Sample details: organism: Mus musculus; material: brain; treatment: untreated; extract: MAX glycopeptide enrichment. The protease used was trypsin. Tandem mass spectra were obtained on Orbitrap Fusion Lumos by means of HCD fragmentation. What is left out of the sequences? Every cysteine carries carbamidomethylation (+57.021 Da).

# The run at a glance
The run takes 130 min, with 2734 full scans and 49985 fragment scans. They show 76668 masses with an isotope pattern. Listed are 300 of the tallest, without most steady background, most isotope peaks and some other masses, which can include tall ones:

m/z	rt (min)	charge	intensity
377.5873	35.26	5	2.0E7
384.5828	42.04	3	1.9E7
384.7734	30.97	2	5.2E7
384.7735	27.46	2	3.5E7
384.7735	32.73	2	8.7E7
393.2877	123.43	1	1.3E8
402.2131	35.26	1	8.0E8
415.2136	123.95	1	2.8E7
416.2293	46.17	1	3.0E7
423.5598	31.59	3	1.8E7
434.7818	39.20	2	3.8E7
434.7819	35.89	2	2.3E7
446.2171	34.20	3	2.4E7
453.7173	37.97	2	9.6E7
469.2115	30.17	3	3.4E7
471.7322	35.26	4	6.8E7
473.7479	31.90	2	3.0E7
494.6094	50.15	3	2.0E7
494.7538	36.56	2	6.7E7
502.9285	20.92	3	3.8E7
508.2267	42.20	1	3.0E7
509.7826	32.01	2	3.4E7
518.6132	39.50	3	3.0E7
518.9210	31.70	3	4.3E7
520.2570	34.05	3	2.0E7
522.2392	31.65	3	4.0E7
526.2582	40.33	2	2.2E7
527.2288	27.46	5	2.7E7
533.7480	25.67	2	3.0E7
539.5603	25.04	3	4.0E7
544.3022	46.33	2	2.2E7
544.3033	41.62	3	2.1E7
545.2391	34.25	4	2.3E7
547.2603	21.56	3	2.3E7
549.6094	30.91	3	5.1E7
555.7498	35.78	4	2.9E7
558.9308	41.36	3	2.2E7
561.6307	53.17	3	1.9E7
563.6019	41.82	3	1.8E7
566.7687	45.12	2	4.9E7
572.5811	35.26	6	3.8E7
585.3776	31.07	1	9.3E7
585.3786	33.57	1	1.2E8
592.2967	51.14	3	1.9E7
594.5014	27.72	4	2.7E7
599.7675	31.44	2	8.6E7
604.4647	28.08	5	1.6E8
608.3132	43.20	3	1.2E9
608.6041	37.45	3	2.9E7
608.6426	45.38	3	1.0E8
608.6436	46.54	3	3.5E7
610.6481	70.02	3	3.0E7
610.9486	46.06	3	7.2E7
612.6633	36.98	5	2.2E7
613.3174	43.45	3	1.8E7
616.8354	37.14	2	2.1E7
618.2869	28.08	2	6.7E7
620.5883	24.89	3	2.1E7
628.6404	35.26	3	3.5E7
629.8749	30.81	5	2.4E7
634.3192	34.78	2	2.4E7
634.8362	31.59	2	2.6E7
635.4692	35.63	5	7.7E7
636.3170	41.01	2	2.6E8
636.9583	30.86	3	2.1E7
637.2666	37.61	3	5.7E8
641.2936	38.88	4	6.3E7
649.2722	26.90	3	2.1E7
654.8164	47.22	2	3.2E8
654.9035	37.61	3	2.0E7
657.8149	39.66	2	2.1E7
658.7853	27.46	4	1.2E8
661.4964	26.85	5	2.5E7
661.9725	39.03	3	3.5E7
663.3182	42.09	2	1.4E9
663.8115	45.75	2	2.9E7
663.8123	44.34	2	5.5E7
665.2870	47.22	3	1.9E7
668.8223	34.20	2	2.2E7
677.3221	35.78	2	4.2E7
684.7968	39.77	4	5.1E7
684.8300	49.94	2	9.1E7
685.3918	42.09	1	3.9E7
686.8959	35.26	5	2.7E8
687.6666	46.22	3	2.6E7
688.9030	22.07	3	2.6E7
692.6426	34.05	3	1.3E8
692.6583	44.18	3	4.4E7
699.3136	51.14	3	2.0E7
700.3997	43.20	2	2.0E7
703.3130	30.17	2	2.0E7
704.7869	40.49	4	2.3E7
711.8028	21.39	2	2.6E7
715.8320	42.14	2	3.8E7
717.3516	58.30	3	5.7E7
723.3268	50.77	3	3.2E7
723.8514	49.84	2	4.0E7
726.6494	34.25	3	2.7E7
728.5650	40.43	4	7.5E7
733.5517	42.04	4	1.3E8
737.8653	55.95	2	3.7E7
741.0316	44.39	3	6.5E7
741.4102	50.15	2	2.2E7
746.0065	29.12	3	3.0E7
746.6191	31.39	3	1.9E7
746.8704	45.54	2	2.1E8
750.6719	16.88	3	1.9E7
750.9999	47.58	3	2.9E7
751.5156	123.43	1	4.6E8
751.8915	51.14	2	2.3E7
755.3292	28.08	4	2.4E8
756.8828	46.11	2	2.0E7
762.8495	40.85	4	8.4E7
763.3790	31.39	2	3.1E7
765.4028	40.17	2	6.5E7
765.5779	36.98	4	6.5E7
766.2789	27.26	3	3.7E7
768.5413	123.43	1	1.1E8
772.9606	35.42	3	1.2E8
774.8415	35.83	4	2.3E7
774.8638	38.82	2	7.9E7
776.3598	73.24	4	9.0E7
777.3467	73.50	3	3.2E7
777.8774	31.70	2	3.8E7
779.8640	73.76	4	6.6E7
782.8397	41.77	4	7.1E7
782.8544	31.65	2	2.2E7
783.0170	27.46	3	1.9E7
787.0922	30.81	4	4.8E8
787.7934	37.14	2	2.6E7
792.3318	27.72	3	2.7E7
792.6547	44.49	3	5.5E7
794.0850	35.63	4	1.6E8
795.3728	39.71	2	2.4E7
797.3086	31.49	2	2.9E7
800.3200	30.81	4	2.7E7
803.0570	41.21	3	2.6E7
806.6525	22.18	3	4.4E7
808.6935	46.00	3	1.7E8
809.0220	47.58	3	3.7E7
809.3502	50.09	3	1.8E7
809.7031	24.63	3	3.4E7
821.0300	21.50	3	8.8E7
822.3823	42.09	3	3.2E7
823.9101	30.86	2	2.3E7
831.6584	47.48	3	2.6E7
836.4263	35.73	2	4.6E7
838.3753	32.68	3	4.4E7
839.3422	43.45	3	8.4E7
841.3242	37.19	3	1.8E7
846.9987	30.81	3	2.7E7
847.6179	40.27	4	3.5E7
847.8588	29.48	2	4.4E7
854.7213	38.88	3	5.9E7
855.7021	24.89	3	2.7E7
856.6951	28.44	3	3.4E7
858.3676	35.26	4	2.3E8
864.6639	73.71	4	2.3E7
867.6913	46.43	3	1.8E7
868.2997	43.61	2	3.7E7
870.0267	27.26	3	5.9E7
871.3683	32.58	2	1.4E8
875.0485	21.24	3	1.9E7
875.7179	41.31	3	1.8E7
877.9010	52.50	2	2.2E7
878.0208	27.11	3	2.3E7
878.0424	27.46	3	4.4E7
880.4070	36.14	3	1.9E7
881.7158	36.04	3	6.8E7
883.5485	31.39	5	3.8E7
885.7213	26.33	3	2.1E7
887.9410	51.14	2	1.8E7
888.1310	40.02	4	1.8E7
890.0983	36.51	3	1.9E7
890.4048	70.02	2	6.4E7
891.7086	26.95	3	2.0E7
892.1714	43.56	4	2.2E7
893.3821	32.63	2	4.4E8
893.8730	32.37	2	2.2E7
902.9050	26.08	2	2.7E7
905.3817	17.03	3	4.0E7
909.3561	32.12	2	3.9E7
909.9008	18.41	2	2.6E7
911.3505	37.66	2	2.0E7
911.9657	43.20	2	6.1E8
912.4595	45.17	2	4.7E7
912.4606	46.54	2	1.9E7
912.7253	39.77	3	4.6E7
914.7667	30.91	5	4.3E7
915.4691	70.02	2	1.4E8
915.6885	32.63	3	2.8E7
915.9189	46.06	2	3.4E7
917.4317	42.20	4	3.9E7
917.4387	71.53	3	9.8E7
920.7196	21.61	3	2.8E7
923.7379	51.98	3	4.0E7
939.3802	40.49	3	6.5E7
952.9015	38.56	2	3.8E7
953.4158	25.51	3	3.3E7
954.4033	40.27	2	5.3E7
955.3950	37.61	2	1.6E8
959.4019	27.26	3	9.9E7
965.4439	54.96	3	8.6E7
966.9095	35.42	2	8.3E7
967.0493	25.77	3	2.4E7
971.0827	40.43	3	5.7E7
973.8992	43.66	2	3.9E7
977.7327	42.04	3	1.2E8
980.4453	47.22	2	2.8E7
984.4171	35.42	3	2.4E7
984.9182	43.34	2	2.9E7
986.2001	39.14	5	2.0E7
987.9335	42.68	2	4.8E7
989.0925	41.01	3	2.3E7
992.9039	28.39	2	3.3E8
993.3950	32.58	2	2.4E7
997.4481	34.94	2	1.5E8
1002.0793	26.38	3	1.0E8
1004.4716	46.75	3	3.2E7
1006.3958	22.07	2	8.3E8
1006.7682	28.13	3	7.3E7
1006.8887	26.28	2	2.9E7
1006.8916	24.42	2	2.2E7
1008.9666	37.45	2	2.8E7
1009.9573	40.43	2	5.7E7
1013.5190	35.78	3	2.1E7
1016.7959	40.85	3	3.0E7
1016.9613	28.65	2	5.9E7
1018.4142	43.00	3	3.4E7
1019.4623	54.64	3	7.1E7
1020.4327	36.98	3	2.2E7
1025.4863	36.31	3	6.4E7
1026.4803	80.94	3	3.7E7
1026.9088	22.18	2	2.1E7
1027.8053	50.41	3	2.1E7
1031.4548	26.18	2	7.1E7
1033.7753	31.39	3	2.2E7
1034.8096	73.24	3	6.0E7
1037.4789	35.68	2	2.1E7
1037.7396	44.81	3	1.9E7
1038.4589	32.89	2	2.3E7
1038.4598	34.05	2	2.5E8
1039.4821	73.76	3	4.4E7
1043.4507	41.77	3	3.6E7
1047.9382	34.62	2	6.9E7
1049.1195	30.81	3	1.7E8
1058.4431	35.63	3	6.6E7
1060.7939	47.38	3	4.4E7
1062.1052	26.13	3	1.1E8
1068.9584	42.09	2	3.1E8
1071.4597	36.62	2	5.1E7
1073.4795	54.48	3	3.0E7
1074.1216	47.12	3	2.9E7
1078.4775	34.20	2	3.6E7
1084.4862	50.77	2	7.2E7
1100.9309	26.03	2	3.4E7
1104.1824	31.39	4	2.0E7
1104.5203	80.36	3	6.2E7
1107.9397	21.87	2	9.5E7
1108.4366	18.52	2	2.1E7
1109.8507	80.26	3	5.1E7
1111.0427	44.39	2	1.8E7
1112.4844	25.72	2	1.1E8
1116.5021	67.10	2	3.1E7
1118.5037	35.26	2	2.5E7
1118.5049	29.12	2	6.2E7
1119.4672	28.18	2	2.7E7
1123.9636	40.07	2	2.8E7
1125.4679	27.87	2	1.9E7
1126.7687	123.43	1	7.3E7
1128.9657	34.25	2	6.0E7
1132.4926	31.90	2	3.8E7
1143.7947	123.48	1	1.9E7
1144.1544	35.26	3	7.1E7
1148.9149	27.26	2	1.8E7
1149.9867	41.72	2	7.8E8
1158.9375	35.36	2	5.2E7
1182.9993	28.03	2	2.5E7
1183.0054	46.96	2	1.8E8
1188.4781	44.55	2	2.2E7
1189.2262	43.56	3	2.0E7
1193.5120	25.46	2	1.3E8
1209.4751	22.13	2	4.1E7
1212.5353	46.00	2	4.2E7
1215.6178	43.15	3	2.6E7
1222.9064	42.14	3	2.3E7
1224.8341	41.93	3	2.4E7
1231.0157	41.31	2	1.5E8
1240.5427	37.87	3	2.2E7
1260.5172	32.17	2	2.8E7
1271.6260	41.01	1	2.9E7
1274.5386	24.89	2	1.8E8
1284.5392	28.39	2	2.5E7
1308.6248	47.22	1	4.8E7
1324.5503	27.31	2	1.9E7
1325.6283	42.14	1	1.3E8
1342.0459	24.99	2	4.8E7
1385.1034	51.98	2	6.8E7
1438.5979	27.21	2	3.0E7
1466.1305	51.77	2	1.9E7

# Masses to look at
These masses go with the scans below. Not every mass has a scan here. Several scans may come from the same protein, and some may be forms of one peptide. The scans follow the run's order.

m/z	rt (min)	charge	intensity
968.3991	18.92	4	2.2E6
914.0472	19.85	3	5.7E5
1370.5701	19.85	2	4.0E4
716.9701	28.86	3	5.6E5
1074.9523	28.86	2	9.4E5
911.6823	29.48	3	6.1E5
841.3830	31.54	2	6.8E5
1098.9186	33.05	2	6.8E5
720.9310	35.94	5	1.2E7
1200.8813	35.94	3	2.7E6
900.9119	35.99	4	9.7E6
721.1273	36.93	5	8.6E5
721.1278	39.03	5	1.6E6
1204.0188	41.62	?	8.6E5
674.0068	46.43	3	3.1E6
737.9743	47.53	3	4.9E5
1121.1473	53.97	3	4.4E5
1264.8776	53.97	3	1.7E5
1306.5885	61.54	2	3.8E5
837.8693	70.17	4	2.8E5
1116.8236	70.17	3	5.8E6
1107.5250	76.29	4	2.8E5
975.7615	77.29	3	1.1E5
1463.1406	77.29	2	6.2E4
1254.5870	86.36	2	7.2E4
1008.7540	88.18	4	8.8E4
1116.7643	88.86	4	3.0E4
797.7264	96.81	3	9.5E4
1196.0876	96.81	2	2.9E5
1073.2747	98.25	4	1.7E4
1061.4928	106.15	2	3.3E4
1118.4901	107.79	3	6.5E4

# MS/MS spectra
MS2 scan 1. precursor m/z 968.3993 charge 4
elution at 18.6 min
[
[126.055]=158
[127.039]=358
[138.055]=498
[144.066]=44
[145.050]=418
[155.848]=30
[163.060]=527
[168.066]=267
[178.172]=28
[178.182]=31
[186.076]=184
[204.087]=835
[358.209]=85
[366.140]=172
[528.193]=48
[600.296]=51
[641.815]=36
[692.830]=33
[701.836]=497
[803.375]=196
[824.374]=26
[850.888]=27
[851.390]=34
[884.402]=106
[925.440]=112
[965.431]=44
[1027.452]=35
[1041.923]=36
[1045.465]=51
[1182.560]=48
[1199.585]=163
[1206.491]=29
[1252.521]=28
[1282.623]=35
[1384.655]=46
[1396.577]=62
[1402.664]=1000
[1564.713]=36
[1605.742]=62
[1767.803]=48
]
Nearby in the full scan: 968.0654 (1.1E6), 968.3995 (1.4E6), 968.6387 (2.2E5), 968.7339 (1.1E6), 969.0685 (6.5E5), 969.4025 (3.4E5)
Marked peaks: none
Leading candidate: unidentified

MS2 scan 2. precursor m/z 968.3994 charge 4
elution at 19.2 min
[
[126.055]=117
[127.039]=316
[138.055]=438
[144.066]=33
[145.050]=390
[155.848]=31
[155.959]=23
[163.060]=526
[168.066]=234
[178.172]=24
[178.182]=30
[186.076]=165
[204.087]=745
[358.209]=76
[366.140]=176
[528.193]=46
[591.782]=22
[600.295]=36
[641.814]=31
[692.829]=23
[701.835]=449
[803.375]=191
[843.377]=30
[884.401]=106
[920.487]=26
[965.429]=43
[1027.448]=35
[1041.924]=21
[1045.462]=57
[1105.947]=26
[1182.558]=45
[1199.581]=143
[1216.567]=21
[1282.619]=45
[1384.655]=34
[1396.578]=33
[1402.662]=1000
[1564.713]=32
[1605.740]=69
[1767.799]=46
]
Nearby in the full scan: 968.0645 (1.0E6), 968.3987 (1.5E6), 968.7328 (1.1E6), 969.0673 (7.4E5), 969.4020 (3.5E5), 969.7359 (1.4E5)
Marked peaks: none
Leading candidate: no peptide assigned

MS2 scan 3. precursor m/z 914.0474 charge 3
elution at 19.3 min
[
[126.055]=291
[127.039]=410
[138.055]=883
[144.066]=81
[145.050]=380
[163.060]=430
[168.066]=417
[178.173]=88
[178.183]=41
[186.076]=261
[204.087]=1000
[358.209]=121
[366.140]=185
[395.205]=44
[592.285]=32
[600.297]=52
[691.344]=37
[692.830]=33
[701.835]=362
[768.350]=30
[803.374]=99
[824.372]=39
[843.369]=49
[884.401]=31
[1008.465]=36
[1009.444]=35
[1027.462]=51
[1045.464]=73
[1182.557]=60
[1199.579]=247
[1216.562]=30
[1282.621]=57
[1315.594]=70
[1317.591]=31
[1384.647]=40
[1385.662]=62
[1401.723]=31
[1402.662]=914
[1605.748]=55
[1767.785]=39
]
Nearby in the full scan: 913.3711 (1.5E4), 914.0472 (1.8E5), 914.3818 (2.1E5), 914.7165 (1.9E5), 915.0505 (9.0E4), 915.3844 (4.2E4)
Marked peaks: 358.209 -> y3 +PNK; 691.344 -> y6 +MTT; 395.205 -> b4; 824.372 -> b8-H2O; 138.055 -> oxonium HexNAc fragment; 144.066 -> oxonium HexNAc fragment; 168.066 -> oxonium HexNAc-2H2O; 186.076 -> oxonium HexNAc-H2O; 204.087 -> oxonium HexNAc; 366.140 -> oxonium HexHexNAc; 600.297 -> Y0^2; 701.835 -> Y1^2; 803.374 -> Y2^2; 884.401 -> Y3^2; 1199.579 -> Y0; 1402.662 -> Y1; 1605.748 -> Y2; 1767.785 -> Y3
Leading candidate: SVAHN(HexNAc2Hex7)MTTPNK [0.90]

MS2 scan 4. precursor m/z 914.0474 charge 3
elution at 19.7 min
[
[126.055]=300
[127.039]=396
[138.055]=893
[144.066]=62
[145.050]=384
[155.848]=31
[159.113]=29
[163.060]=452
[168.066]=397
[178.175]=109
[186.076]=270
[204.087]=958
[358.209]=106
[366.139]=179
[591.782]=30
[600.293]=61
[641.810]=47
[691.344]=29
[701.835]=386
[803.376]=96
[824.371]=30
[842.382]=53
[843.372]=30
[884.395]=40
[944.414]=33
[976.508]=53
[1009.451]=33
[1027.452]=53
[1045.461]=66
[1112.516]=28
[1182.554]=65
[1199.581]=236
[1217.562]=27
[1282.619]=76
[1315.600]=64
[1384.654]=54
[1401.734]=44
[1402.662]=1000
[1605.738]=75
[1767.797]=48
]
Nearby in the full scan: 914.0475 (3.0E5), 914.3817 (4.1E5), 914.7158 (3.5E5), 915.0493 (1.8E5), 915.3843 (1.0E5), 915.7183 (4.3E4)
Marked peaks: 358.209 -> y3 +PNK; 691.344 -> y6 +MTT; 842.382 -> b8; 824.371 -> b8-H2O; 159.113 -> a2; 138.055 -> oxonium HexNAc fragment; 144.066 -> oxonium HexNAc fragment; 168.066 -> oxonium HexNAc-2H2O; 186.076 -> oxonium HexNAc-H2O; 204.087 -> oxonium HexNAc; 366.139 -> oxonium HexHexNAc; 600.293 -> Y0^2; 701.835 -> Y1^2; 803.376 -> Y2^2; 884.395 -> Y3^2; 1199.581 -> Y0; 1402.662 -> Y1; 1605.738 -> Y2; 1767.797 -> Y3
Leading candidate: SVAHN(HexNAc2Hex7)MTTPNK [0.90]

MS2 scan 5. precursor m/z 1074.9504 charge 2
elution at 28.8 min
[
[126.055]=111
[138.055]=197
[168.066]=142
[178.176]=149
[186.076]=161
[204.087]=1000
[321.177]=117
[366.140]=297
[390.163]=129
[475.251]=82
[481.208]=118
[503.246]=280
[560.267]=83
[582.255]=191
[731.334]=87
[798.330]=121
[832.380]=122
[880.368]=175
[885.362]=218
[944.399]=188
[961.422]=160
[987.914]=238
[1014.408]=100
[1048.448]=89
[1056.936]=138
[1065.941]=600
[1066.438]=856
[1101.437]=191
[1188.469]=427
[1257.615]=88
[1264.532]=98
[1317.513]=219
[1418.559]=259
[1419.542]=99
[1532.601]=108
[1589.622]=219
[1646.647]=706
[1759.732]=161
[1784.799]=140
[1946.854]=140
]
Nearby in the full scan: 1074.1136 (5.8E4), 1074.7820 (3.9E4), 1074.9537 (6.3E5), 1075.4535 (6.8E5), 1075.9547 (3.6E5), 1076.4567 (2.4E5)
Marked peaks: 321.177 -> y3 +SSK; 481.208 -> y4 +C; 582.255 -> y5 +T; 798.330 -> y7 +SE; 885.362 -> y8 +S; 1014.408 -> y9 +E; 1101.437 -> y10 +S; 1188.469 -> y11 +S; 1317.513 -> y12 +E; 1418.559 -> y13 +T; 1532.601 -> y14 +N; 1589.622 -> y15 +G; 1646.647 -> y16 +G; 1759.732 -> y17 +L; 880.368 -> y17^2; 944.399 -> y18^2 +Q; 987.914 -> y19^2 +S; 390.163 -> b4; 503.246 -> b5 +L; 560.267 -> b6 +G; 731.334 -> b8 +GN; 832.380 -> b9 +T; 961.422 -> b10 +E; 1048.448 -> b11 +S; 1264.532 -> b13 +SE; 475.251 -> a5; 1065.941 -> precursor-H2O^2; 1066.438 -> precursor-NH3^2
Leading candidate: SSSQLGGNTESSESSETCSSK [0.99]

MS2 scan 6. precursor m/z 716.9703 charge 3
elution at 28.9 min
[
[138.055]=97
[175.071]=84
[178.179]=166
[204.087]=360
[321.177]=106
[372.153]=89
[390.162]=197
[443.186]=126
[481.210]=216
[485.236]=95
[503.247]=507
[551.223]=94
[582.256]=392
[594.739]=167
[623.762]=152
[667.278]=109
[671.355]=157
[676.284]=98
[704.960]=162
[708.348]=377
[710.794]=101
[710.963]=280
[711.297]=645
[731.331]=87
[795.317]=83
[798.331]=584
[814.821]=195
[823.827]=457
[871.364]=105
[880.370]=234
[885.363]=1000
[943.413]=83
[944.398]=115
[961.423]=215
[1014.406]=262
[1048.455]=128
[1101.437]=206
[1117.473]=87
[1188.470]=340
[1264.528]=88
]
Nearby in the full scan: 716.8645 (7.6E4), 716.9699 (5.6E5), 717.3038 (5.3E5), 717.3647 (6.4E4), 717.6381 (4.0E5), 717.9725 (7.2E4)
Same neutral mass as scan 5, at another charge and at about the same time. The peaks in common include that scan's y5, y7, y8, y9, y10, y11, y17^2 and y18^2.
Marked peaks: 321.177 -> y3 +SSK; 481.210 -> y4 +C; 582.256 -> y5 +T; 711.297 -> y6 +E; 798.331 -> y7 +S; 885.363 -> y8 +S; 443.186 -> y8^2; 1014.406 -> y9 +E; 1101.437 -> y10 +S; 551.223 -> y10^2; 1188.470 -> y11 +S; 594.739 -> y11^2; 795.317 -> y15^2; 823.827 -> y16^2 +G; 880.370 -> y17^2 +L; 944.398 -> y18^2 +Q; 175.071 -> b2 +SS; 390.162 -> b4 +SQ; 503.247 -> b5 +L; 731.331 -> b8 +GGN; 961.423 -> b10 +TE; 1048.455 -> b11 +S; 1264.528 -> b13 +SE; 814.821 -> y16-H2O^2; 871.364 -> y17-H2O^2; 372.153 -> b4-H2O; 485.236 -> b5-H2O; 943.413 -> b10-H2O; 1117.473 -> b12-H2O; 710.963 -> precursor-H2O^3
Leading candidate: SSSQLGGNTESSESSETCSSK [0.99]

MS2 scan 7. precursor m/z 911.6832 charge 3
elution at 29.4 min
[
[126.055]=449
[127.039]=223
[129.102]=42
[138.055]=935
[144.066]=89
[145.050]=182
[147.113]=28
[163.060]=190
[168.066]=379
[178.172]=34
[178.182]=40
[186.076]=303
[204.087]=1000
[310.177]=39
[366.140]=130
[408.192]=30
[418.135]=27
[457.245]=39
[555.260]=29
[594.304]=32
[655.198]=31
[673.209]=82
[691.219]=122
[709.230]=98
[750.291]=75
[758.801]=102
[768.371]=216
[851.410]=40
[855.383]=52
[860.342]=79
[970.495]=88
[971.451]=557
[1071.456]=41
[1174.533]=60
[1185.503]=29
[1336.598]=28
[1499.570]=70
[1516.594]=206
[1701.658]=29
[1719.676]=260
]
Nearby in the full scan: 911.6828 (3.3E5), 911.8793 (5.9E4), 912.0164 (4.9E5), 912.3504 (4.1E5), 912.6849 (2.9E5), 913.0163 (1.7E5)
Marked peaks: 147.113 -> y1 +K; 310.177 -> y2 +Y; 457.245 -> y3 +F; 594.304 -> y4 +H; 855.383 -> y6 +CT; 1071.456 -> y8 +TD; 1185.503 -> y9 +N; 129.102 -> y1-H2O; 138.055 -> oxonium HexNAc fragment; 144.066 -> oxonium HexNAc fragment; 168.066 -> oxonium HexNAc-2H2O; 186.076 -> oxonium HexNAc-H2O; 204.087 -> oxonium HexNAc; 366.140 -> oxonium HexHexNAc; 758.801 -> Y0^2; 860.342 -> Y1^2; 1516.594 -> Y0; 1719.676 -> Y1
Leading candidate: GCN(HexNAc2Hex5)NTDCTHFYK [0.90]

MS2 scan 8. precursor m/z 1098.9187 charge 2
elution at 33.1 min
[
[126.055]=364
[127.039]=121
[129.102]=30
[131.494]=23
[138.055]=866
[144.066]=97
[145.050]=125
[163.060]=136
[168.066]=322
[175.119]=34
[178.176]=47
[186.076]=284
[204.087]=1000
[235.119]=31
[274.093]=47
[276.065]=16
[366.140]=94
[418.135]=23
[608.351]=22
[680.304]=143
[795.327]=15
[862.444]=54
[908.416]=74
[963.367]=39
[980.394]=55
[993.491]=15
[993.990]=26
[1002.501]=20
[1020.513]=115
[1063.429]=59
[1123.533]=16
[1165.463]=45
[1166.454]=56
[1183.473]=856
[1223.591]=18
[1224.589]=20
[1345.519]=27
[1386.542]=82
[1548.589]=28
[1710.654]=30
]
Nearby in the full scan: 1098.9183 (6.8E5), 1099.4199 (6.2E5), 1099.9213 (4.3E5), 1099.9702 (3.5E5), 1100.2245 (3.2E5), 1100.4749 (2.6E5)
Marked peaks: 175.119 -> y1 +R; 276.065 -> b2 +CD; 138.055 -> oxonium HexNAc fragment; 144.066 -> oxonium HexNAc fragment; 168.066 -> oxonium HexNAc-2H2O; 186.076 -> oxonium HexNAc-H2O; 204.087 -> oxonium HexNAc; 366.140 -> oxonium HexHexNAc; 980.394 -> Y0; 1183.473 -> Y1; 1386.542 -> Y2; 1548.589 -> Y3; 1710.654 -> Y4
Leading candidate: CDLDGMNR carrying about 1216 Da of N-glycan of unsettled composition [0.90]

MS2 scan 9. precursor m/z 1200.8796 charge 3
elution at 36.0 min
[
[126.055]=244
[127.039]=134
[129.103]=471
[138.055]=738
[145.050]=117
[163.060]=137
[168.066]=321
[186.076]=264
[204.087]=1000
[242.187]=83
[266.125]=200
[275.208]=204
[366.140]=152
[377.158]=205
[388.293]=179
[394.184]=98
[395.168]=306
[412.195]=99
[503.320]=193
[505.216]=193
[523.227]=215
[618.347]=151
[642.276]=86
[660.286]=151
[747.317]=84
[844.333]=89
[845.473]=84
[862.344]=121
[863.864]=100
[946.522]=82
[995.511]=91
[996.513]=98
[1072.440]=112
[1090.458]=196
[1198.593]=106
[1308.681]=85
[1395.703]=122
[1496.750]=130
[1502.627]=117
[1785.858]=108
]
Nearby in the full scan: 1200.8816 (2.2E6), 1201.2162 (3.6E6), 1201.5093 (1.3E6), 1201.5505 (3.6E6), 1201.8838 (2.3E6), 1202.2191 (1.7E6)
Marked peaks: 275.208 -> y2 +KK; 388.293 -> y3 +L; 503.320 -> y4 +D; 618.347 -> y5 +D; 845.473 -> y7 +NI; 946.522 -> y8 +T; 1395.703 -> y13; 1496.750 -> y14 +T; 1785.858 -> y17 +GTM; 395.168 -> b3 +EQH; 523.227 -> b4 +Q; 660.286 -> b5 +H; 747.317 -> b6 +S; 862.344 -> b7 +D; 1090.458 -> b9 +LD; 129.103 -> y1-H2O; 377.158 -> b3-H2O; 505.216 -> b4-H2O; 642.276 -> b5-H2O; 844.333 -> b7-H2O; 1072.440 -> b9-H2O; 1502.627 -> b13-H2O; 863.864 -> b15-H2O^2; 242.187 -> LK internal; 266.125 -> QH internal; 394.184 -> QHQ internal
Leading candidate: EQHQHSDLDSNQTHSAGTMTSSSSTTNIDDLKK [0.99]

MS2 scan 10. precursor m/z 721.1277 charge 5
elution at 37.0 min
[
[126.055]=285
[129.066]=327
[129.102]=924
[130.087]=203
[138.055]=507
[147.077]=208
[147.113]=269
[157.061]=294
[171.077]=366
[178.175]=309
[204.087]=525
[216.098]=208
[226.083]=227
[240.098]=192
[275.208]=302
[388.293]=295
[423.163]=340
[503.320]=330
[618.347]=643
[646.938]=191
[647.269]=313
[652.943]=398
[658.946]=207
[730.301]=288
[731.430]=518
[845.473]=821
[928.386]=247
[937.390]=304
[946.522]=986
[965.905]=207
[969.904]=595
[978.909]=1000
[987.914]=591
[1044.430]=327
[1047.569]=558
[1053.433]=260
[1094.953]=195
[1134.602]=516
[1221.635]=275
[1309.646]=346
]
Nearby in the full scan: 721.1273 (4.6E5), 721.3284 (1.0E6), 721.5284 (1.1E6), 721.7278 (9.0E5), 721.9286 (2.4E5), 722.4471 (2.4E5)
Marked peaks: 147.113 -> y1 +K; 275.208 -> y2 +K; 388.293 -> y3 +L; 503.320 -> y4 +D; 618.347 -> y5 +D; 731.430 -> y6 +I; 845.473 -> y7 +N; 946.522 -> y8 +T; 1047.569 -> y9 +T; 1134.602 -> y10 +S; 1221.635 -> y11 +S; 937.390 -> b17^2; 987.914 -> b18^2 +T; 658.946 -> b18^3; 1053.433 -> b19^2 +M; 129.102 -> y1-H2O; 130.087 -> y1-NH3; 240.098 -> b2-H2O; 423.163 -> b7-NH3^2; 928.386 -> b17-H2O^2; 978.909 -> b18-H2O^2; 1044.430 -> b19-H2O^2; 1094.953 -> b20-H2O^2; 129.066 -> AG internal; 216.098 -> TN internal
Leading candidate: EQHQHSDLDSN(deam)QTHSAGTMTSSSSTTNIDDLKK [0.40] or EQHQ(deam)HSDLDSNQTHSAGTMTSSSSTTNIDDLKK [0.25] or EQHQHSDLDSNQ(deam)THSAGTMTSSSSTTNIDDLKK [0.20]
These differ only in where the modification sits.

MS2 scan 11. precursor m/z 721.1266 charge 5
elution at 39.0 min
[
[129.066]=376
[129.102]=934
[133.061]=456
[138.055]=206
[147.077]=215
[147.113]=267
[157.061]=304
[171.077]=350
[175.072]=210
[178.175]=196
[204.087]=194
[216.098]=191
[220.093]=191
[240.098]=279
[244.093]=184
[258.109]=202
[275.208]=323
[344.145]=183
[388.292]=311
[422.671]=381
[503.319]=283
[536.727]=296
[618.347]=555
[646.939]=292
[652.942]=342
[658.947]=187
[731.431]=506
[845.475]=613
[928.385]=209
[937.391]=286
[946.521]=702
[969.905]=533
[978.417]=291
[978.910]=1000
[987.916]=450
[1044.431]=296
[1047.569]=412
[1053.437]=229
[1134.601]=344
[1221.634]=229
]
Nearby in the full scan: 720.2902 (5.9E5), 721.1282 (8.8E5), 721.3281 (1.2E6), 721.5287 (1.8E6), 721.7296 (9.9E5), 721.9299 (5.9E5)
Marked peaks: 147.113 -> y1 +K; 275.208 -> y2 +K; 388.292 -> y3 +L; 503.319 -> y4 +D; 618.347 -> y5 +D; 731.431 -> y6 +I; 845.475 -> y7 +N; 946.521 -> y8 +T; 1047.569 -> y9 +T; 1134.601 -> y10 +S; 1221.634 -> y11 +S; 258.109 -> b2 +EQ; 937.391 -> b17^2; 987.916 -> b18^2 +T; 658.947 -> b18^3; 1053.437 -> b19^2 +M; 129.102 -> y1-H2O; 240.098 -> b2-H2O; 422.671 -> b7-H2O^2; 536.727 -> b9-H2O^2; 928.385 -> b17-H2O^2; 978.910 -> b18-H2O^2; 1044.431 -> b19-H2O^2; 129.066 -> AG internal; 147.077 -> SS-CO internal; 157.061 -> SS-H2O internal; 175.072 -> SS internal; 216.098 -> TN internal; 244.093 -> N(deam)Q internal; 344.145 -> DLD internal
Leading candidate: EQHQHSDLDSN(deam)QTHSAGTMTSSSSTTNIDDLKK [0.40] or EQHQHSDLDSNQ(deam)THSAGTMTSSSSTTNIDDLKK [0.20] or EQHQ(deam)HSDLDSNQTHSAGTMTSSSSTTNIDDLKK [0.20]
These differ only in where the modification sits.

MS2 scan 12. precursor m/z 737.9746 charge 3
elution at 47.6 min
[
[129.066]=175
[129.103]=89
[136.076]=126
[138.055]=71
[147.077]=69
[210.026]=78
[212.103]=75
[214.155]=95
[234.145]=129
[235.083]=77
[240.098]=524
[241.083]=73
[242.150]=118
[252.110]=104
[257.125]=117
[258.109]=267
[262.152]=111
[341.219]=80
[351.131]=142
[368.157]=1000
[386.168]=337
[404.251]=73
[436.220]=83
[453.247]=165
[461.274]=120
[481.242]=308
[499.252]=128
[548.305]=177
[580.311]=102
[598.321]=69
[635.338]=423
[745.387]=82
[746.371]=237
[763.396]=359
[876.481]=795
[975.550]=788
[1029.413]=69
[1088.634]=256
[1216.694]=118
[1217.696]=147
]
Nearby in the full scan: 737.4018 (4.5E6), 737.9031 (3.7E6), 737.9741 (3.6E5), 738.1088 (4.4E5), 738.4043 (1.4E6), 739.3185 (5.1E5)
Marked peaks: 262.152 -> y2 +SR; 1029.413 -> y9; 252.110 -> b2 +NH; 235.083 -> b2-NH3; 136.076 -> Imm-Y
Leading candidate: NHFAYYSYHTYEDGSDSR [0.60]
Probable second peptide in the scan: EQQIVIQSSGGLSK, charge 2, m/z 737.40; its peaks: 234.145 -> y2; 258.109 -> b2; 386.168 -> b3; 404.251 -> y4; 461.274 -> y5; 499.252 -> b4; 548.305 -> y6; 598.321 -> b5; 635.338 -> y7; 763.396 -> y8; 876.481 -> y9; 975.550 -> y10; 1088.634 -> y11; 1216.694 -> y12

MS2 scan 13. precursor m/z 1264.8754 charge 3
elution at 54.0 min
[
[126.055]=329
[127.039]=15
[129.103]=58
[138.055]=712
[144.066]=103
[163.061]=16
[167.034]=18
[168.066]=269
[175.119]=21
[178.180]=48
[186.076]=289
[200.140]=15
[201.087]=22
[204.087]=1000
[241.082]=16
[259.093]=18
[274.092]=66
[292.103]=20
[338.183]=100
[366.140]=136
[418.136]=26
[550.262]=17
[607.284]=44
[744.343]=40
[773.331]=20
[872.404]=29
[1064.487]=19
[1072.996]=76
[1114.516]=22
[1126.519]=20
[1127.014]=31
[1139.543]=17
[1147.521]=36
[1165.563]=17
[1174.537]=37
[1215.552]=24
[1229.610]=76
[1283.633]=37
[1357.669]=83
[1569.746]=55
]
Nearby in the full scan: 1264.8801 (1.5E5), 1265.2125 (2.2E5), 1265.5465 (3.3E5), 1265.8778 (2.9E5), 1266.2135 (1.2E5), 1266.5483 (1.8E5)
Marked peaks: 175.119 -> y1 +R; 338.183 -> y2 +Y; 550.262 -> y4 +PD; 607.284 -> y5 +G; 744.343 -> y6 +H; 872.404 -> y7 +Q; 1229.610 -> y10 +PFI; 1357.669 -> y12 +GA; 1569.746 -> y14 +PD; 200.140 -> a2; 138.055 -> oxonium HexNAc fragment; 144.066 -> oxonium HexNAc fragment; 168.066 -> oxonium HexNAc-2H2O; 186.076 -> oxonium HexNAc-H2O; 204.087 -> oxonium HexNAc; 366.140 -> oxonium HexHexNAc; 1072.996 -> Y0^2; 1174.537 -> Y1^2
Leading candidate: NLTSCPDGAPFIQHGPDYR, glycosylated (about 1648 Da of glycan, composition uncertain) [0.90]

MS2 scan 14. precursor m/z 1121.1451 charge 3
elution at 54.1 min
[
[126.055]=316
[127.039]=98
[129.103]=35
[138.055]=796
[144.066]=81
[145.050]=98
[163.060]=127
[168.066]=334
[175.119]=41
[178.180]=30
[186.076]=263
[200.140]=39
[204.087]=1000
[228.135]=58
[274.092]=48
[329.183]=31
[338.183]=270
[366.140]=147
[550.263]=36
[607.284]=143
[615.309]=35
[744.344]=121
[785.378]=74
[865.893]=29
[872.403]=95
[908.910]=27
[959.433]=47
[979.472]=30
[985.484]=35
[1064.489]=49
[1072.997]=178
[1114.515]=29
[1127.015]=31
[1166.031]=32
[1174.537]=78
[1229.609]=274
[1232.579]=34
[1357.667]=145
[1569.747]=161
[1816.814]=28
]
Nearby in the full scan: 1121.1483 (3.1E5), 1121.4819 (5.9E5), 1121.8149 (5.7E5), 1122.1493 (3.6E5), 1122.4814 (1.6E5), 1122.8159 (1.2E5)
Marked peaks: 175.119 -> y1 +R; 338.183 -> y2 +Y; 550.263 -> y4 +PD; 607.284 -> y5 +G; 744.344 -> y6 +H; 872.403 -> y7 +Q; 985.484 -> y8 +I; 1229.609 -> y10 +PF; 615.309 -> y10^2; 1357.667 -> y12 +GA; 1569.747 -> y14 +PD; 785.378 -> y14^2; 1816.814 -> y16 +SC; 908.910 -> y16^2; 959.433 -> y17^2 +T; 228.135 -> b2 +NL; 329.183 -> b3 +T; 200.140 -> a2; 138.055 -> oxonium HexNAc fragment; 144.066 -> oxonium HexNAc fragment; 168.066 -> oxonium HexNAc-2H2O; 186.076 -> oxonium HexNAc-H2O; 204.087 -> oxonium HexNAc; 366.140 -> oxonium HexHexNAc; 1072.997 -> Y0^2; 1174.537 -> Y1^2
Leading candidate: NLTSCPDGAPFIQHGPDYR plus an N-glycan near 1216 Da; its composition is open [0.90]

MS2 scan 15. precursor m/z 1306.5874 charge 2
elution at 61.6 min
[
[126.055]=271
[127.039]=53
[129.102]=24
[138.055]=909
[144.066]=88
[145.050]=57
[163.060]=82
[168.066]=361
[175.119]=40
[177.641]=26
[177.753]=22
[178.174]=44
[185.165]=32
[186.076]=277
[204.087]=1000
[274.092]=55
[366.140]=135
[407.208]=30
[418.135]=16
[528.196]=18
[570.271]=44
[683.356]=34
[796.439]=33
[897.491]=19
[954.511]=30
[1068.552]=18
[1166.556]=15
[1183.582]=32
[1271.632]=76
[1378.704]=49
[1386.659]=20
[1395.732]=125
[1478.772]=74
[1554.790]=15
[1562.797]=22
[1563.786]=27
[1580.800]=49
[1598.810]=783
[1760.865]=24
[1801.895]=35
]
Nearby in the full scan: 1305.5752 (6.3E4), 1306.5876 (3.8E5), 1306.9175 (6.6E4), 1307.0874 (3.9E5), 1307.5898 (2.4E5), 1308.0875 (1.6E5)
Marked peaks: 175.119 -> y1 +R; 407.208 -> y3 +TM; 570.271 -> y4 +Y; 683.356 -> y5 +L; 796.439 -> y6 +L; 897.491 -> y7 +T; 954.511 -> y8 +G; 1068.552 -> y9 +N; 1183.582 -> y10 +D; 1166.556 -> y10-NH3; 185.165 -> a2; 138.055 -> oxonium HexNAc fragment; 144.066 -> oxonium HexNAc fragment; 168.066 -> oxonium HexNAc-2H2O; 186.076 -> oxonium HexNAc-H2O; 204.087 -> oxonium HexNAc; 366.140 -> oxonium HexHexNAc; 528.196 -> oxonium Hex2HexNAc; 1395.732 -> Y0; 1598.810 -> Y1; 1801.895 -> Y2
Leading candidate: LVDNGTLLYTMR, glycosylated (about 1216 Da of glycan, composition uncertain) [0.90]

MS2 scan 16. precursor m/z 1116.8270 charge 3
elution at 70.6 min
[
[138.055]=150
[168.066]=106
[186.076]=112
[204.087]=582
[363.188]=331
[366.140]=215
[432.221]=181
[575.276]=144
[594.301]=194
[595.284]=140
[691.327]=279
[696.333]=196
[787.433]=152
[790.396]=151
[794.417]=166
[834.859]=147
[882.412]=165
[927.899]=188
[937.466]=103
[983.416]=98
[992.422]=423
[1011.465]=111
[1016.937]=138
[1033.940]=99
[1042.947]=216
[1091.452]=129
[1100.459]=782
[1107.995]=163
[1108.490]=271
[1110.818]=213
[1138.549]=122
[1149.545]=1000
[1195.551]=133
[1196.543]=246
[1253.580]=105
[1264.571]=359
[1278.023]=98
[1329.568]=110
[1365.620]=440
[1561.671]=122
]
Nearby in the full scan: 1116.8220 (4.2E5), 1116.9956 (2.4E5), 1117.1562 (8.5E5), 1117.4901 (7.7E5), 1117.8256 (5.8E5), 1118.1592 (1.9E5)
Marked peaks: 363.188 -> y3 +SEK; 691.327 -> y6 +NDV; 790.396 -> y7 +V; 937.466 -> y8 +F; 1149.545 -> y10 +PD; 575.276 -> y10^2; 1264.571 -> y11 +D; 1365.620 -> y12 +T; 1278.023 -> y23^2; 594.301 -> b7; 794.417 -> b9 +SI; 1138.549 -> b12 +TQD; 1253.580 -> b13 +D; 834.859 -> b18^2; 927.899 -> b19^2 +W; 992.422 -> b20^2 +E; 1042.947 -> b21^2 +T; 1100.459 -> b22^2 +D; 1329.568 -> b26^2; 983.416 -> b20-H2O^2; 1033.940 -> b21-H2O^2; 1091.452 -> b22-H2O^2; 1110.818 -> precursor-H2O^3
Leading candidate: ASAGHAVSITQDDGGADDWETDPDFVNDVSEK [0.90]
Probable second peptide in the scan: TVNDLEDSYGQQWTYEQR, charge 2, m/z 1116.50; its peaks: 432.221 -> y3; 595.284 -> y4; 696.333 -> y5; 882.412 -> y6; 1195.551 -> y9

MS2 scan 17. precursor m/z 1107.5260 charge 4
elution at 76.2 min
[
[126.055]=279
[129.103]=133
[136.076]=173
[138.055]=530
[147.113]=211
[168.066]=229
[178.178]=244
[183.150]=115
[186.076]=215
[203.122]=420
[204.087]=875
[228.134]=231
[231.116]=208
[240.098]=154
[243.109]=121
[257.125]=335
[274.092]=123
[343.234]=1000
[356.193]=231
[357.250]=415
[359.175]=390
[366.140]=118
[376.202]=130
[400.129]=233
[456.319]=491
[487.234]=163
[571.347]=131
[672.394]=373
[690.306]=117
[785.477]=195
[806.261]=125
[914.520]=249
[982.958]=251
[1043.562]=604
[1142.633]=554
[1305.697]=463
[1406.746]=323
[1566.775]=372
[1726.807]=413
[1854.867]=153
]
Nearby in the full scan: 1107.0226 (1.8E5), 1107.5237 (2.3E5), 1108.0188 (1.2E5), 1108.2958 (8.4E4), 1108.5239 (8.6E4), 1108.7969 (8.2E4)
Marked peaks: 147.113 -> y1 +K; 257.125 -> b3 +AQG; 129.103 -> y1-H2O; 240.098 -> b3-NH3
Leading candidate: AQGMPEGGGALAEGFQVRM(ox)FEFQNFERQFEECISQSAVK selected as M+1 [0.35] or AQGM(ox)PEGGGALAEGFQVRMFEFQNFERQFEECISQSAVK selected as M+1 [0.15]
These differ only in where the modification sits.

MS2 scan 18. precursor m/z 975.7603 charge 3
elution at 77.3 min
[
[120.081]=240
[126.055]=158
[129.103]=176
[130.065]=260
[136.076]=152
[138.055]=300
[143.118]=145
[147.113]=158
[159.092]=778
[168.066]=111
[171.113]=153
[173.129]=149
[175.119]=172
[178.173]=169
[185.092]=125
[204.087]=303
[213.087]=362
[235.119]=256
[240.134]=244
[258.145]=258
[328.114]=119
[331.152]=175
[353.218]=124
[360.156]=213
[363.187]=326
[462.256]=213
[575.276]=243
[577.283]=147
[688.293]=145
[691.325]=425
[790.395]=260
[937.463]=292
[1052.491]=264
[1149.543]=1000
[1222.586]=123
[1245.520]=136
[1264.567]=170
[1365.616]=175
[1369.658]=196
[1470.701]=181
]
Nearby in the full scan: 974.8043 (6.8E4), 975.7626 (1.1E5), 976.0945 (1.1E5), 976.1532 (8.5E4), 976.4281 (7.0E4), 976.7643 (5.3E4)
Against scan 16, this peptide measures about 423.20 Da lighter. The peaks in common include scan 16's y3, y6, y7, y8, y10, y10^2, y11 and y12.
Marked peaks: 147.113 -> y1 +K; 363.187 -> y3 +SE; 462.256 -> y4 +V; 577.283 -> y5 +D; 691.325 -> y6 +N; 790.395 -> y7 +V; 937.463 -> y8 +F; 1052.491 -> y9 +D; 1149.543 -> y10 +P; 575.276 -> y10^2; 1264.567 -> y11 +D; 1365.616 -> y12 +T; 171.113 -> b2 +AV; 258.145 -> b3 +S; 1245.520 -> b13; 129.103 -> y1-H2O; 240.134 -> b3-H2O; 353.218 -> b4-H2O; 143.118 -> a2; 185.092 -> DP-CO internal; 213.087 -> DP internal; 328.114 -> DPD internal; 360.156 -> PDF internal; 688.293 -> PDFVND internal; 120.081 -> Imm-F; 159.092 -> Imm-W
Leading candidate: AVSITQDDGGADDWETDPDFVNDVSEK [0.99]

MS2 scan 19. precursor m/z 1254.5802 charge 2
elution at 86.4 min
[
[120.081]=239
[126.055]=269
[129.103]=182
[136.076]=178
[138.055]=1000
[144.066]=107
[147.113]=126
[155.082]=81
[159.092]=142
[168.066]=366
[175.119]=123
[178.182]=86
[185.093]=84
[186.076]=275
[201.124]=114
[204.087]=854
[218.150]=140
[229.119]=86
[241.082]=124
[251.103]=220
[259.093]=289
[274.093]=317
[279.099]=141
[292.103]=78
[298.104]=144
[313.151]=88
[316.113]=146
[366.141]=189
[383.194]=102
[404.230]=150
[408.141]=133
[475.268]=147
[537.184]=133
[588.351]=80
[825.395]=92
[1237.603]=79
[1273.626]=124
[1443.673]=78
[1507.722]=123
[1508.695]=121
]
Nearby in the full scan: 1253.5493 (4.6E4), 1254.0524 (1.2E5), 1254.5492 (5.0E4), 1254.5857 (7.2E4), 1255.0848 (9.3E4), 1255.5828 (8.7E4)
Marked peaks: 147.113 -> y1 +K; 218.150 -> y2 +A; 404.230 -> y3 +W; 475.268 -> y4 +A; 588.351 -> y5 +L; 1273.626 -> y11; 1507.722 -> y13 +SF; 129.103 -> y1-H2O; 201.124 -> y2-NH3; 120.081 -> Imm-F; 159.092 -> Imm-W
Leading candidate: TSSSGFADFTSFGNEEQQLAWAK [0.90]

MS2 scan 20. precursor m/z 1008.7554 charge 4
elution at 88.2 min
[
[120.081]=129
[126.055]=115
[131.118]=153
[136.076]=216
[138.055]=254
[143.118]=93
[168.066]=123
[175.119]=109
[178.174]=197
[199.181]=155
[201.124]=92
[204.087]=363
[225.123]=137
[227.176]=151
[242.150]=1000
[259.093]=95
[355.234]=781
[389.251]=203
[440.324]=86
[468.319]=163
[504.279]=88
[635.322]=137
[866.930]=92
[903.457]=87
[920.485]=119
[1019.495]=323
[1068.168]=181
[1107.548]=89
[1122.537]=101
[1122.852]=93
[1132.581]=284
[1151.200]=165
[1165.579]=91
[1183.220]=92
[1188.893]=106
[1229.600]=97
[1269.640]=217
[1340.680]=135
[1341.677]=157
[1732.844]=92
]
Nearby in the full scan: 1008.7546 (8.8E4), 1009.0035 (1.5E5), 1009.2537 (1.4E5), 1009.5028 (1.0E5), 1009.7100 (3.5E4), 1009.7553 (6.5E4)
Marked peaks: 175.119 -> y1 +R; 389.251 -> y3 +IT; 504.279 -> y4 +D; 1019.495 -> y8; 1132.581 -> y9 +L; 1269.640 -> y10 +H; 635.322 -> y10^2; 1340.680 -> y11 +A; 1732.844 -> y15; 866.930 -> y15^2; 1165.579 -> y20^2; 1151.200 -> y30^3; 1188.893 -> y31^3 +I; 242.150 -> b2 +LQ; 355.234 -> b3 +L; 468.319 -> b4 +I; 225.123 -> b2-NH3; 440.324 -> a4; 199.181 -> LI-CO internal; 201.124 -> IS internal; 227.176 -> LI internal; 120.081 -> Imm-F; 136.076 -> Imm-Y; 1341.677 -> y11+i
Leading candidate: LQLIISYTGSNCSHQVQQELSGTFAHLCQQVDITR [0.90]

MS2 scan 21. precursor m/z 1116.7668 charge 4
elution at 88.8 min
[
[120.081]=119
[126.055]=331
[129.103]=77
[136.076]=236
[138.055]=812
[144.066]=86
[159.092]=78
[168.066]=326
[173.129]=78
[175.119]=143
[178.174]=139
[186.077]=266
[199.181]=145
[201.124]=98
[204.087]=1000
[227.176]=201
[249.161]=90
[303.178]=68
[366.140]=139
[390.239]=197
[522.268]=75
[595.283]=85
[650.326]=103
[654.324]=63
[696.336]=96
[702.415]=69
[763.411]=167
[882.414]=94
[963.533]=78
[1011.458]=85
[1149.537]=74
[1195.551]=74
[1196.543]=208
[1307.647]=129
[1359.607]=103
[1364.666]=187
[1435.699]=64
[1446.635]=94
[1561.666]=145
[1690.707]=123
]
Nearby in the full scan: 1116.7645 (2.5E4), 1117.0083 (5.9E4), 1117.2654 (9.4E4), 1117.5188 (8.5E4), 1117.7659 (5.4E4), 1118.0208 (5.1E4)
Marked peaks: none
Leading candidate: no peptide assigned

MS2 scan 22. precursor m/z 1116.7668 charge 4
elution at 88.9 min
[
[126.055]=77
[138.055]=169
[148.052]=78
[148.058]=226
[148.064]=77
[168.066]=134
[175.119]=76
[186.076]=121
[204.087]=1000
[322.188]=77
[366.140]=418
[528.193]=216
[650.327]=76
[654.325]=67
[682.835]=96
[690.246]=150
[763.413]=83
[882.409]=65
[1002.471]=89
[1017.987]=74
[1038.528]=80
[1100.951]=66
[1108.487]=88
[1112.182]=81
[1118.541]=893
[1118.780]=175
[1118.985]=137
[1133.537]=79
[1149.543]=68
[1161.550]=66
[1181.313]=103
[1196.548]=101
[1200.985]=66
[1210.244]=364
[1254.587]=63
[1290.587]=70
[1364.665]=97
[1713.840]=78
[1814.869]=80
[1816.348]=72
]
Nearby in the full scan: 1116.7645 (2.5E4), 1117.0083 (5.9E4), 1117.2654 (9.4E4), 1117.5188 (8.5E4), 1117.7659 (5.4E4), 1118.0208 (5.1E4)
Marked peaks: none
Leading candidate: not identified

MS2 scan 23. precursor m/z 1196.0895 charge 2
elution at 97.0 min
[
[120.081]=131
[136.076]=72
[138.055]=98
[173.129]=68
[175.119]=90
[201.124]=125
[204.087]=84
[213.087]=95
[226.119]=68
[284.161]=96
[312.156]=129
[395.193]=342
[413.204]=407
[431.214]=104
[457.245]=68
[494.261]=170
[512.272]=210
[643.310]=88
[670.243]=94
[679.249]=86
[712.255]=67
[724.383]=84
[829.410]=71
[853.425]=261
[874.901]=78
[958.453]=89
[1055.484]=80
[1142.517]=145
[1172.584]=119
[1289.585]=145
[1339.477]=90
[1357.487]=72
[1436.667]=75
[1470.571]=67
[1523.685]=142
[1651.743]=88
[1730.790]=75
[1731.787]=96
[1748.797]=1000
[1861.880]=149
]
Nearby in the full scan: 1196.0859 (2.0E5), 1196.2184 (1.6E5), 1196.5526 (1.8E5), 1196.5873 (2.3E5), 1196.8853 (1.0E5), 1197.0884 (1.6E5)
Marked peaks: 175.119 -> y1 +R; 724.383 -> y6; 853.425 -> y7 +E; 1055.484 -> y9 +SD; 1142.517 -> y10 +S; 1289.585 -> y11 +F; 1523.685 -> y13 +SF; 1651.743 -> y15 +GA; 1748.797 -> y16 +P; 874.901 -> y16^2; 1861.880 -> y17 +L; 431.214 -> b4; 1730.790 -> y16-H2O; 213.087 -> b2-H2O; 312.156 -> b3-H2O; 413.204 -> b4-H2O; 512.272 -> b5-H2O; 173.129 -> TV-CO internal; 201.124 -> TV internal; 226.119 -> PGA internal; 120.081 -> Imm-F; 1731.787 -> y16-H2O+i
Leading candidate: ETVTVLPGASFFSSDESFAMIR [0.99]
Probable second peptide in the scan: HDSEQDNSDNNTIFVQGLGENVTIESVADYFK, charge 3, m/z 1195.89; its peaks: 457.245 -> y3; 643.310 -> y5; 712.255 -> b6; 829.410 -> y7; 958.453 -> y8; 1172.584 -> y10; 1357.487 -> b12; 1470.571 -> b13

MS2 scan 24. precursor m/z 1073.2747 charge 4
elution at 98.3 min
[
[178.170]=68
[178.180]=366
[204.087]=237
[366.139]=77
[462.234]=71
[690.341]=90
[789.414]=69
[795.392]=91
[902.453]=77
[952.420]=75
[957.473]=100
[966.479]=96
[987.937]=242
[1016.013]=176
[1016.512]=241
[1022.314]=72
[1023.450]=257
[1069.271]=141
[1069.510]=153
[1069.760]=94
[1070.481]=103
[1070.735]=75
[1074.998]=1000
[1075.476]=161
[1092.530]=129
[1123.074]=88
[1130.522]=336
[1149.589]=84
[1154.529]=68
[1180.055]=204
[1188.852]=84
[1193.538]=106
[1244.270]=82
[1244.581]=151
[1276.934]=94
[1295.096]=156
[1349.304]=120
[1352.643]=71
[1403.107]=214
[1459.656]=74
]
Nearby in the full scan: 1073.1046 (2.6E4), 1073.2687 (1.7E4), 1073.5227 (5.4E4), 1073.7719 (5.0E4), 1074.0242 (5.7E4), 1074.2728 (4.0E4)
Marked peaks: 952.420 -> y16^2; 987.937 -> y17^2 +A; 1023.450 -> y18^2 +A; 1130.522 -> y20^2 +IT; 1180.055 -> y21^2 +V; 1244.581 -> y22^2 +E; 1295.096 -> y23^2 +T; 1276.934 -> y34^3; 1352.643 -> y36^3 +NI; 462.234 -> b4; 789.414 -> b7 +VDI; 966.479 -> b17^2; 1016.013 -> b18^2 +V; 1123.074 -> b20^2 +IT; 957.473 -> b17-H2O^2; 1149.589 -> b21-H2O^2; 1016.512 -> b18^2+i
Leading candidate: SFNIVDIKPANMEELTEVITAAEFHPNSCNTFVYSSSK [0.90]

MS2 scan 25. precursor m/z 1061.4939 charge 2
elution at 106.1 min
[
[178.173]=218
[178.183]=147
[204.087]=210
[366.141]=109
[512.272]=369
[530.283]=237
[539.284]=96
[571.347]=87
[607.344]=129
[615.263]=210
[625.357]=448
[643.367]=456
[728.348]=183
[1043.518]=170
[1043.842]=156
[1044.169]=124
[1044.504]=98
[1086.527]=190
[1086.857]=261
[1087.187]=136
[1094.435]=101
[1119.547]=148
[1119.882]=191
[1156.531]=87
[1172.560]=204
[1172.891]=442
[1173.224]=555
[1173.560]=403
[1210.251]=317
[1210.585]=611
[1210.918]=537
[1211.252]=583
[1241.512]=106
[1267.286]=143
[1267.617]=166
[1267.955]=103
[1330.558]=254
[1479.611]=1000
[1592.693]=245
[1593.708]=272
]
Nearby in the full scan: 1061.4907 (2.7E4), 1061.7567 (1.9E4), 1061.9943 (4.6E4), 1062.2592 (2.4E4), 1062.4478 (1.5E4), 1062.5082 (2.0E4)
Marked peaks: 1479.611 -> y14; 1592.693 -> y15 +L; 530.283 -> b5; 643.367 -> b6 +L; 512.272 -> b5-H2O; 625.357 -> b6-H2O; 1593.708 -> y15+i
Leading candidate: ETVTVLPGASFFSSDESFAM [0.60]

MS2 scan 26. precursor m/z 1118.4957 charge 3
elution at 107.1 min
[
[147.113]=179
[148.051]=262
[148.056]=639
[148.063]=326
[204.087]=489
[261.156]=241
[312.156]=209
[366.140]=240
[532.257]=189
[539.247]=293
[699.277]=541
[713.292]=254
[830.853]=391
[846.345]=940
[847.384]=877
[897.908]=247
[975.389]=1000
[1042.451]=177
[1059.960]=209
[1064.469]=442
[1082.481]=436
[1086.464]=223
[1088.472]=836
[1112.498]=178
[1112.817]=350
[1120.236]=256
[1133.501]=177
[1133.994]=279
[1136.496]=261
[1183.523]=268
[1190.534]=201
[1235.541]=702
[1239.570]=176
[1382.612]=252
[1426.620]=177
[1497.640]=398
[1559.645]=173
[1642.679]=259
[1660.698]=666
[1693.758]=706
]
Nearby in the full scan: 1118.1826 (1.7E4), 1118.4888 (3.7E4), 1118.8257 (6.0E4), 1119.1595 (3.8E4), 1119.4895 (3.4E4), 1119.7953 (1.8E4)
Marked peaks: 147.113 -> y1 +K; 261.156 -> y2 +N; 539.247 -> y4 +DY; 699.277 -> y5 +C; 846.345 -> y6 +F; 975.389 -> y7 +E; 1088.472 -> y8 +L; 1235.541 -> y9 +F; 1382.612 -> y10 +F; 1497.640 -> y11 +D; 1693.758 -> y13 +PV; 847.384 -> y13^2; 897.908 -> y14^2 +T; 1042.451 -> y17^2 +SSD; 1136.496 -> y19^2 +TS; 1082.481 -> b10; 1183.523 -> b11 +T; 1559.645 -> b15; 1660.698 -> b16 +T; 532.257 -> b4-H2O; 1064.469 -> b10-H2O; 1426.620 -> b14-H2O; 1642.679 -> b16-H2O; 1112.817 -> precursor-NH3^3; 312.156 -> PVD internal
Leading candidate: YWTVGSDSSVTSSSDTPVDFFLEFCDYNK [0.99]

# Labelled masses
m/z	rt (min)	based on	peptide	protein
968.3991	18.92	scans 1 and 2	unlabelled	-
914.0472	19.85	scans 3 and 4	SVAHN(HexNAc2Hex7)MTTPNK	Gabra3
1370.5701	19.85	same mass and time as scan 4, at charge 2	SVAHN(HexNAc2Hex7)MTTPNK	Gabra3
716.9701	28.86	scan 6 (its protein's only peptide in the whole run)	SSSQLGGNTESSESSETCSSK	Cnot10 (rests on one peptide)
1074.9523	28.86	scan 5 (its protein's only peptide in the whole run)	SSSQLGGNTESSESSETCSSK	Cnot10 (rests on one peptide)
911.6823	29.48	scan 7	GCN(HexNAc2Hex5)NTDCTHFYK	Lrp1b
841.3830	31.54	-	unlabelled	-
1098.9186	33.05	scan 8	CDLDGMNR plus an N-glycan near 1216 Da; its composition is open	Lrp1b
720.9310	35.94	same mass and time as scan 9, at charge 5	EQHQHSDLDSNQTHSAGTMTSSSSTTNIDDLKK	Ckap5
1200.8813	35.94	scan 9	EQHQHSDLDSNQTHSAGTMTSSSSTTNIDDLKK	Ckap5
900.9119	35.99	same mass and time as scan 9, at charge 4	EQHQHSDLDSNQTHSAGTMTSSSSTTNIDDLKK	Ckap5
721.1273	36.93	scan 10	EQHQHSDLDSN(deam)QTHSAGTMTSSSSTTNIDDLKK (only a guess)	Ckap5, if the peptide is right
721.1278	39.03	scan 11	EQHQHSDLDSN(deam)QTHSAGTMTSSSSTTNIDDLKK (only a guess)	Ckap5, if the peptide is right
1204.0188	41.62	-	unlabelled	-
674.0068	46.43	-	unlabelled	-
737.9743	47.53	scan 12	NHFAYYSYHTYEDGSDSR (uncertain)	Afdn, if the peptide is right
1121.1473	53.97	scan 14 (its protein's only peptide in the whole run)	NLTSCPDGAPFIQHGPDYR, glycosylated (about 1216 Da of glycan, composition uncertain)	Atp1b3 (rests on one peptide)
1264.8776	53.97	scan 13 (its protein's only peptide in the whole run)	NLTSCPDGAPFIQHGPDYR plus an N-glycan near 1648 Da; its composition is open	Atp1b3 (rests on one peptide)
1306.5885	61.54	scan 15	LVDNGTLLYTMR with an N-glycan of about 1216 Da, composition not settled	Gabra3
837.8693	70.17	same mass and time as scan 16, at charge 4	ASAGHAVSITQDDGGADDWETDPDFVNDVSEK	Cttn
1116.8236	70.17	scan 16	ASAGHAVSITQDDGGADDWETDPDFVNDVSEK	Cttn
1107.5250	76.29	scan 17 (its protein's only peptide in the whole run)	AQGMPEGGGALAEGFQVRM(ox)FEFQNFERQFEECISQSAVK selected as M+1 (only a guess)	Mfn2, if the peptide is right (rests on one peptide)
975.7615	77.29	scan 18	AVSITQDDGGADDWETDPDFVNDVSEK	Cttn
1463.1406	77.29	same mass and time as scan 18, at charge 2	AVSITQDDGGADDWETDPDFVNDVSEK	Cttn
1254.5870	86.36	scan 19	TSSSGFADFTSFGNEEQQLAWAK	Eps15l1
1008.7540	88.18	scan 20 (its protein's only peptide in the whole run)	LQLIISYTGSNCSHQVQQELSGTFAHLCQQVDITR	Mfn2 (rests on one peptide)
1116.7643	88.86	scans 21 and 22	unlabelled	-
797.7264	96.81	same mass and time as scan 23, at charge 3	ETVTVLPGASFFSSDESFAMIR	Oxct1
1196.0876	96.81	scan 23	ETVTVLPGASFFSSDESFAMIR	Oxct1
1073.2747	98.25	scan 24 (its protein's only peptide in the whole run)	SFNIVDIKPANMEELTEVITAAEFHPNSCNTFVYSSSK	Ppp2r2a (rests on one peptide)
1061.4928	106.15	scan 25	ETVTVLPGASFFSSDESFAM (uncertain)	Oxct1, if the peptide is right
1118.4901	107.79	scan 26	YWTVGSDSSVTSSSDTPVDFFLEFCDYNK	Fscn1

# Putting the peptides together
- Scans 3, 4 and 15: 2 peptides of Gamma-aminobutyric acid receptor subunit alpha-3 (Gabra3, P26049). These scans cover residues 159-169 and 173-184 of its 492 residues.
- Scans 7 and 8: 2 peptides of Low-density lipoprotein receptor-related protein 1B (Lrp1b, Q9JI18). These scans cover residues 354-361 and 2624-2635 of its 4599 residues.
- Scans 16 and 18: 2 peptides of Src substrate cortactin (Cttn, Q60598). These scans cover residues 4-35 of its 546 residues.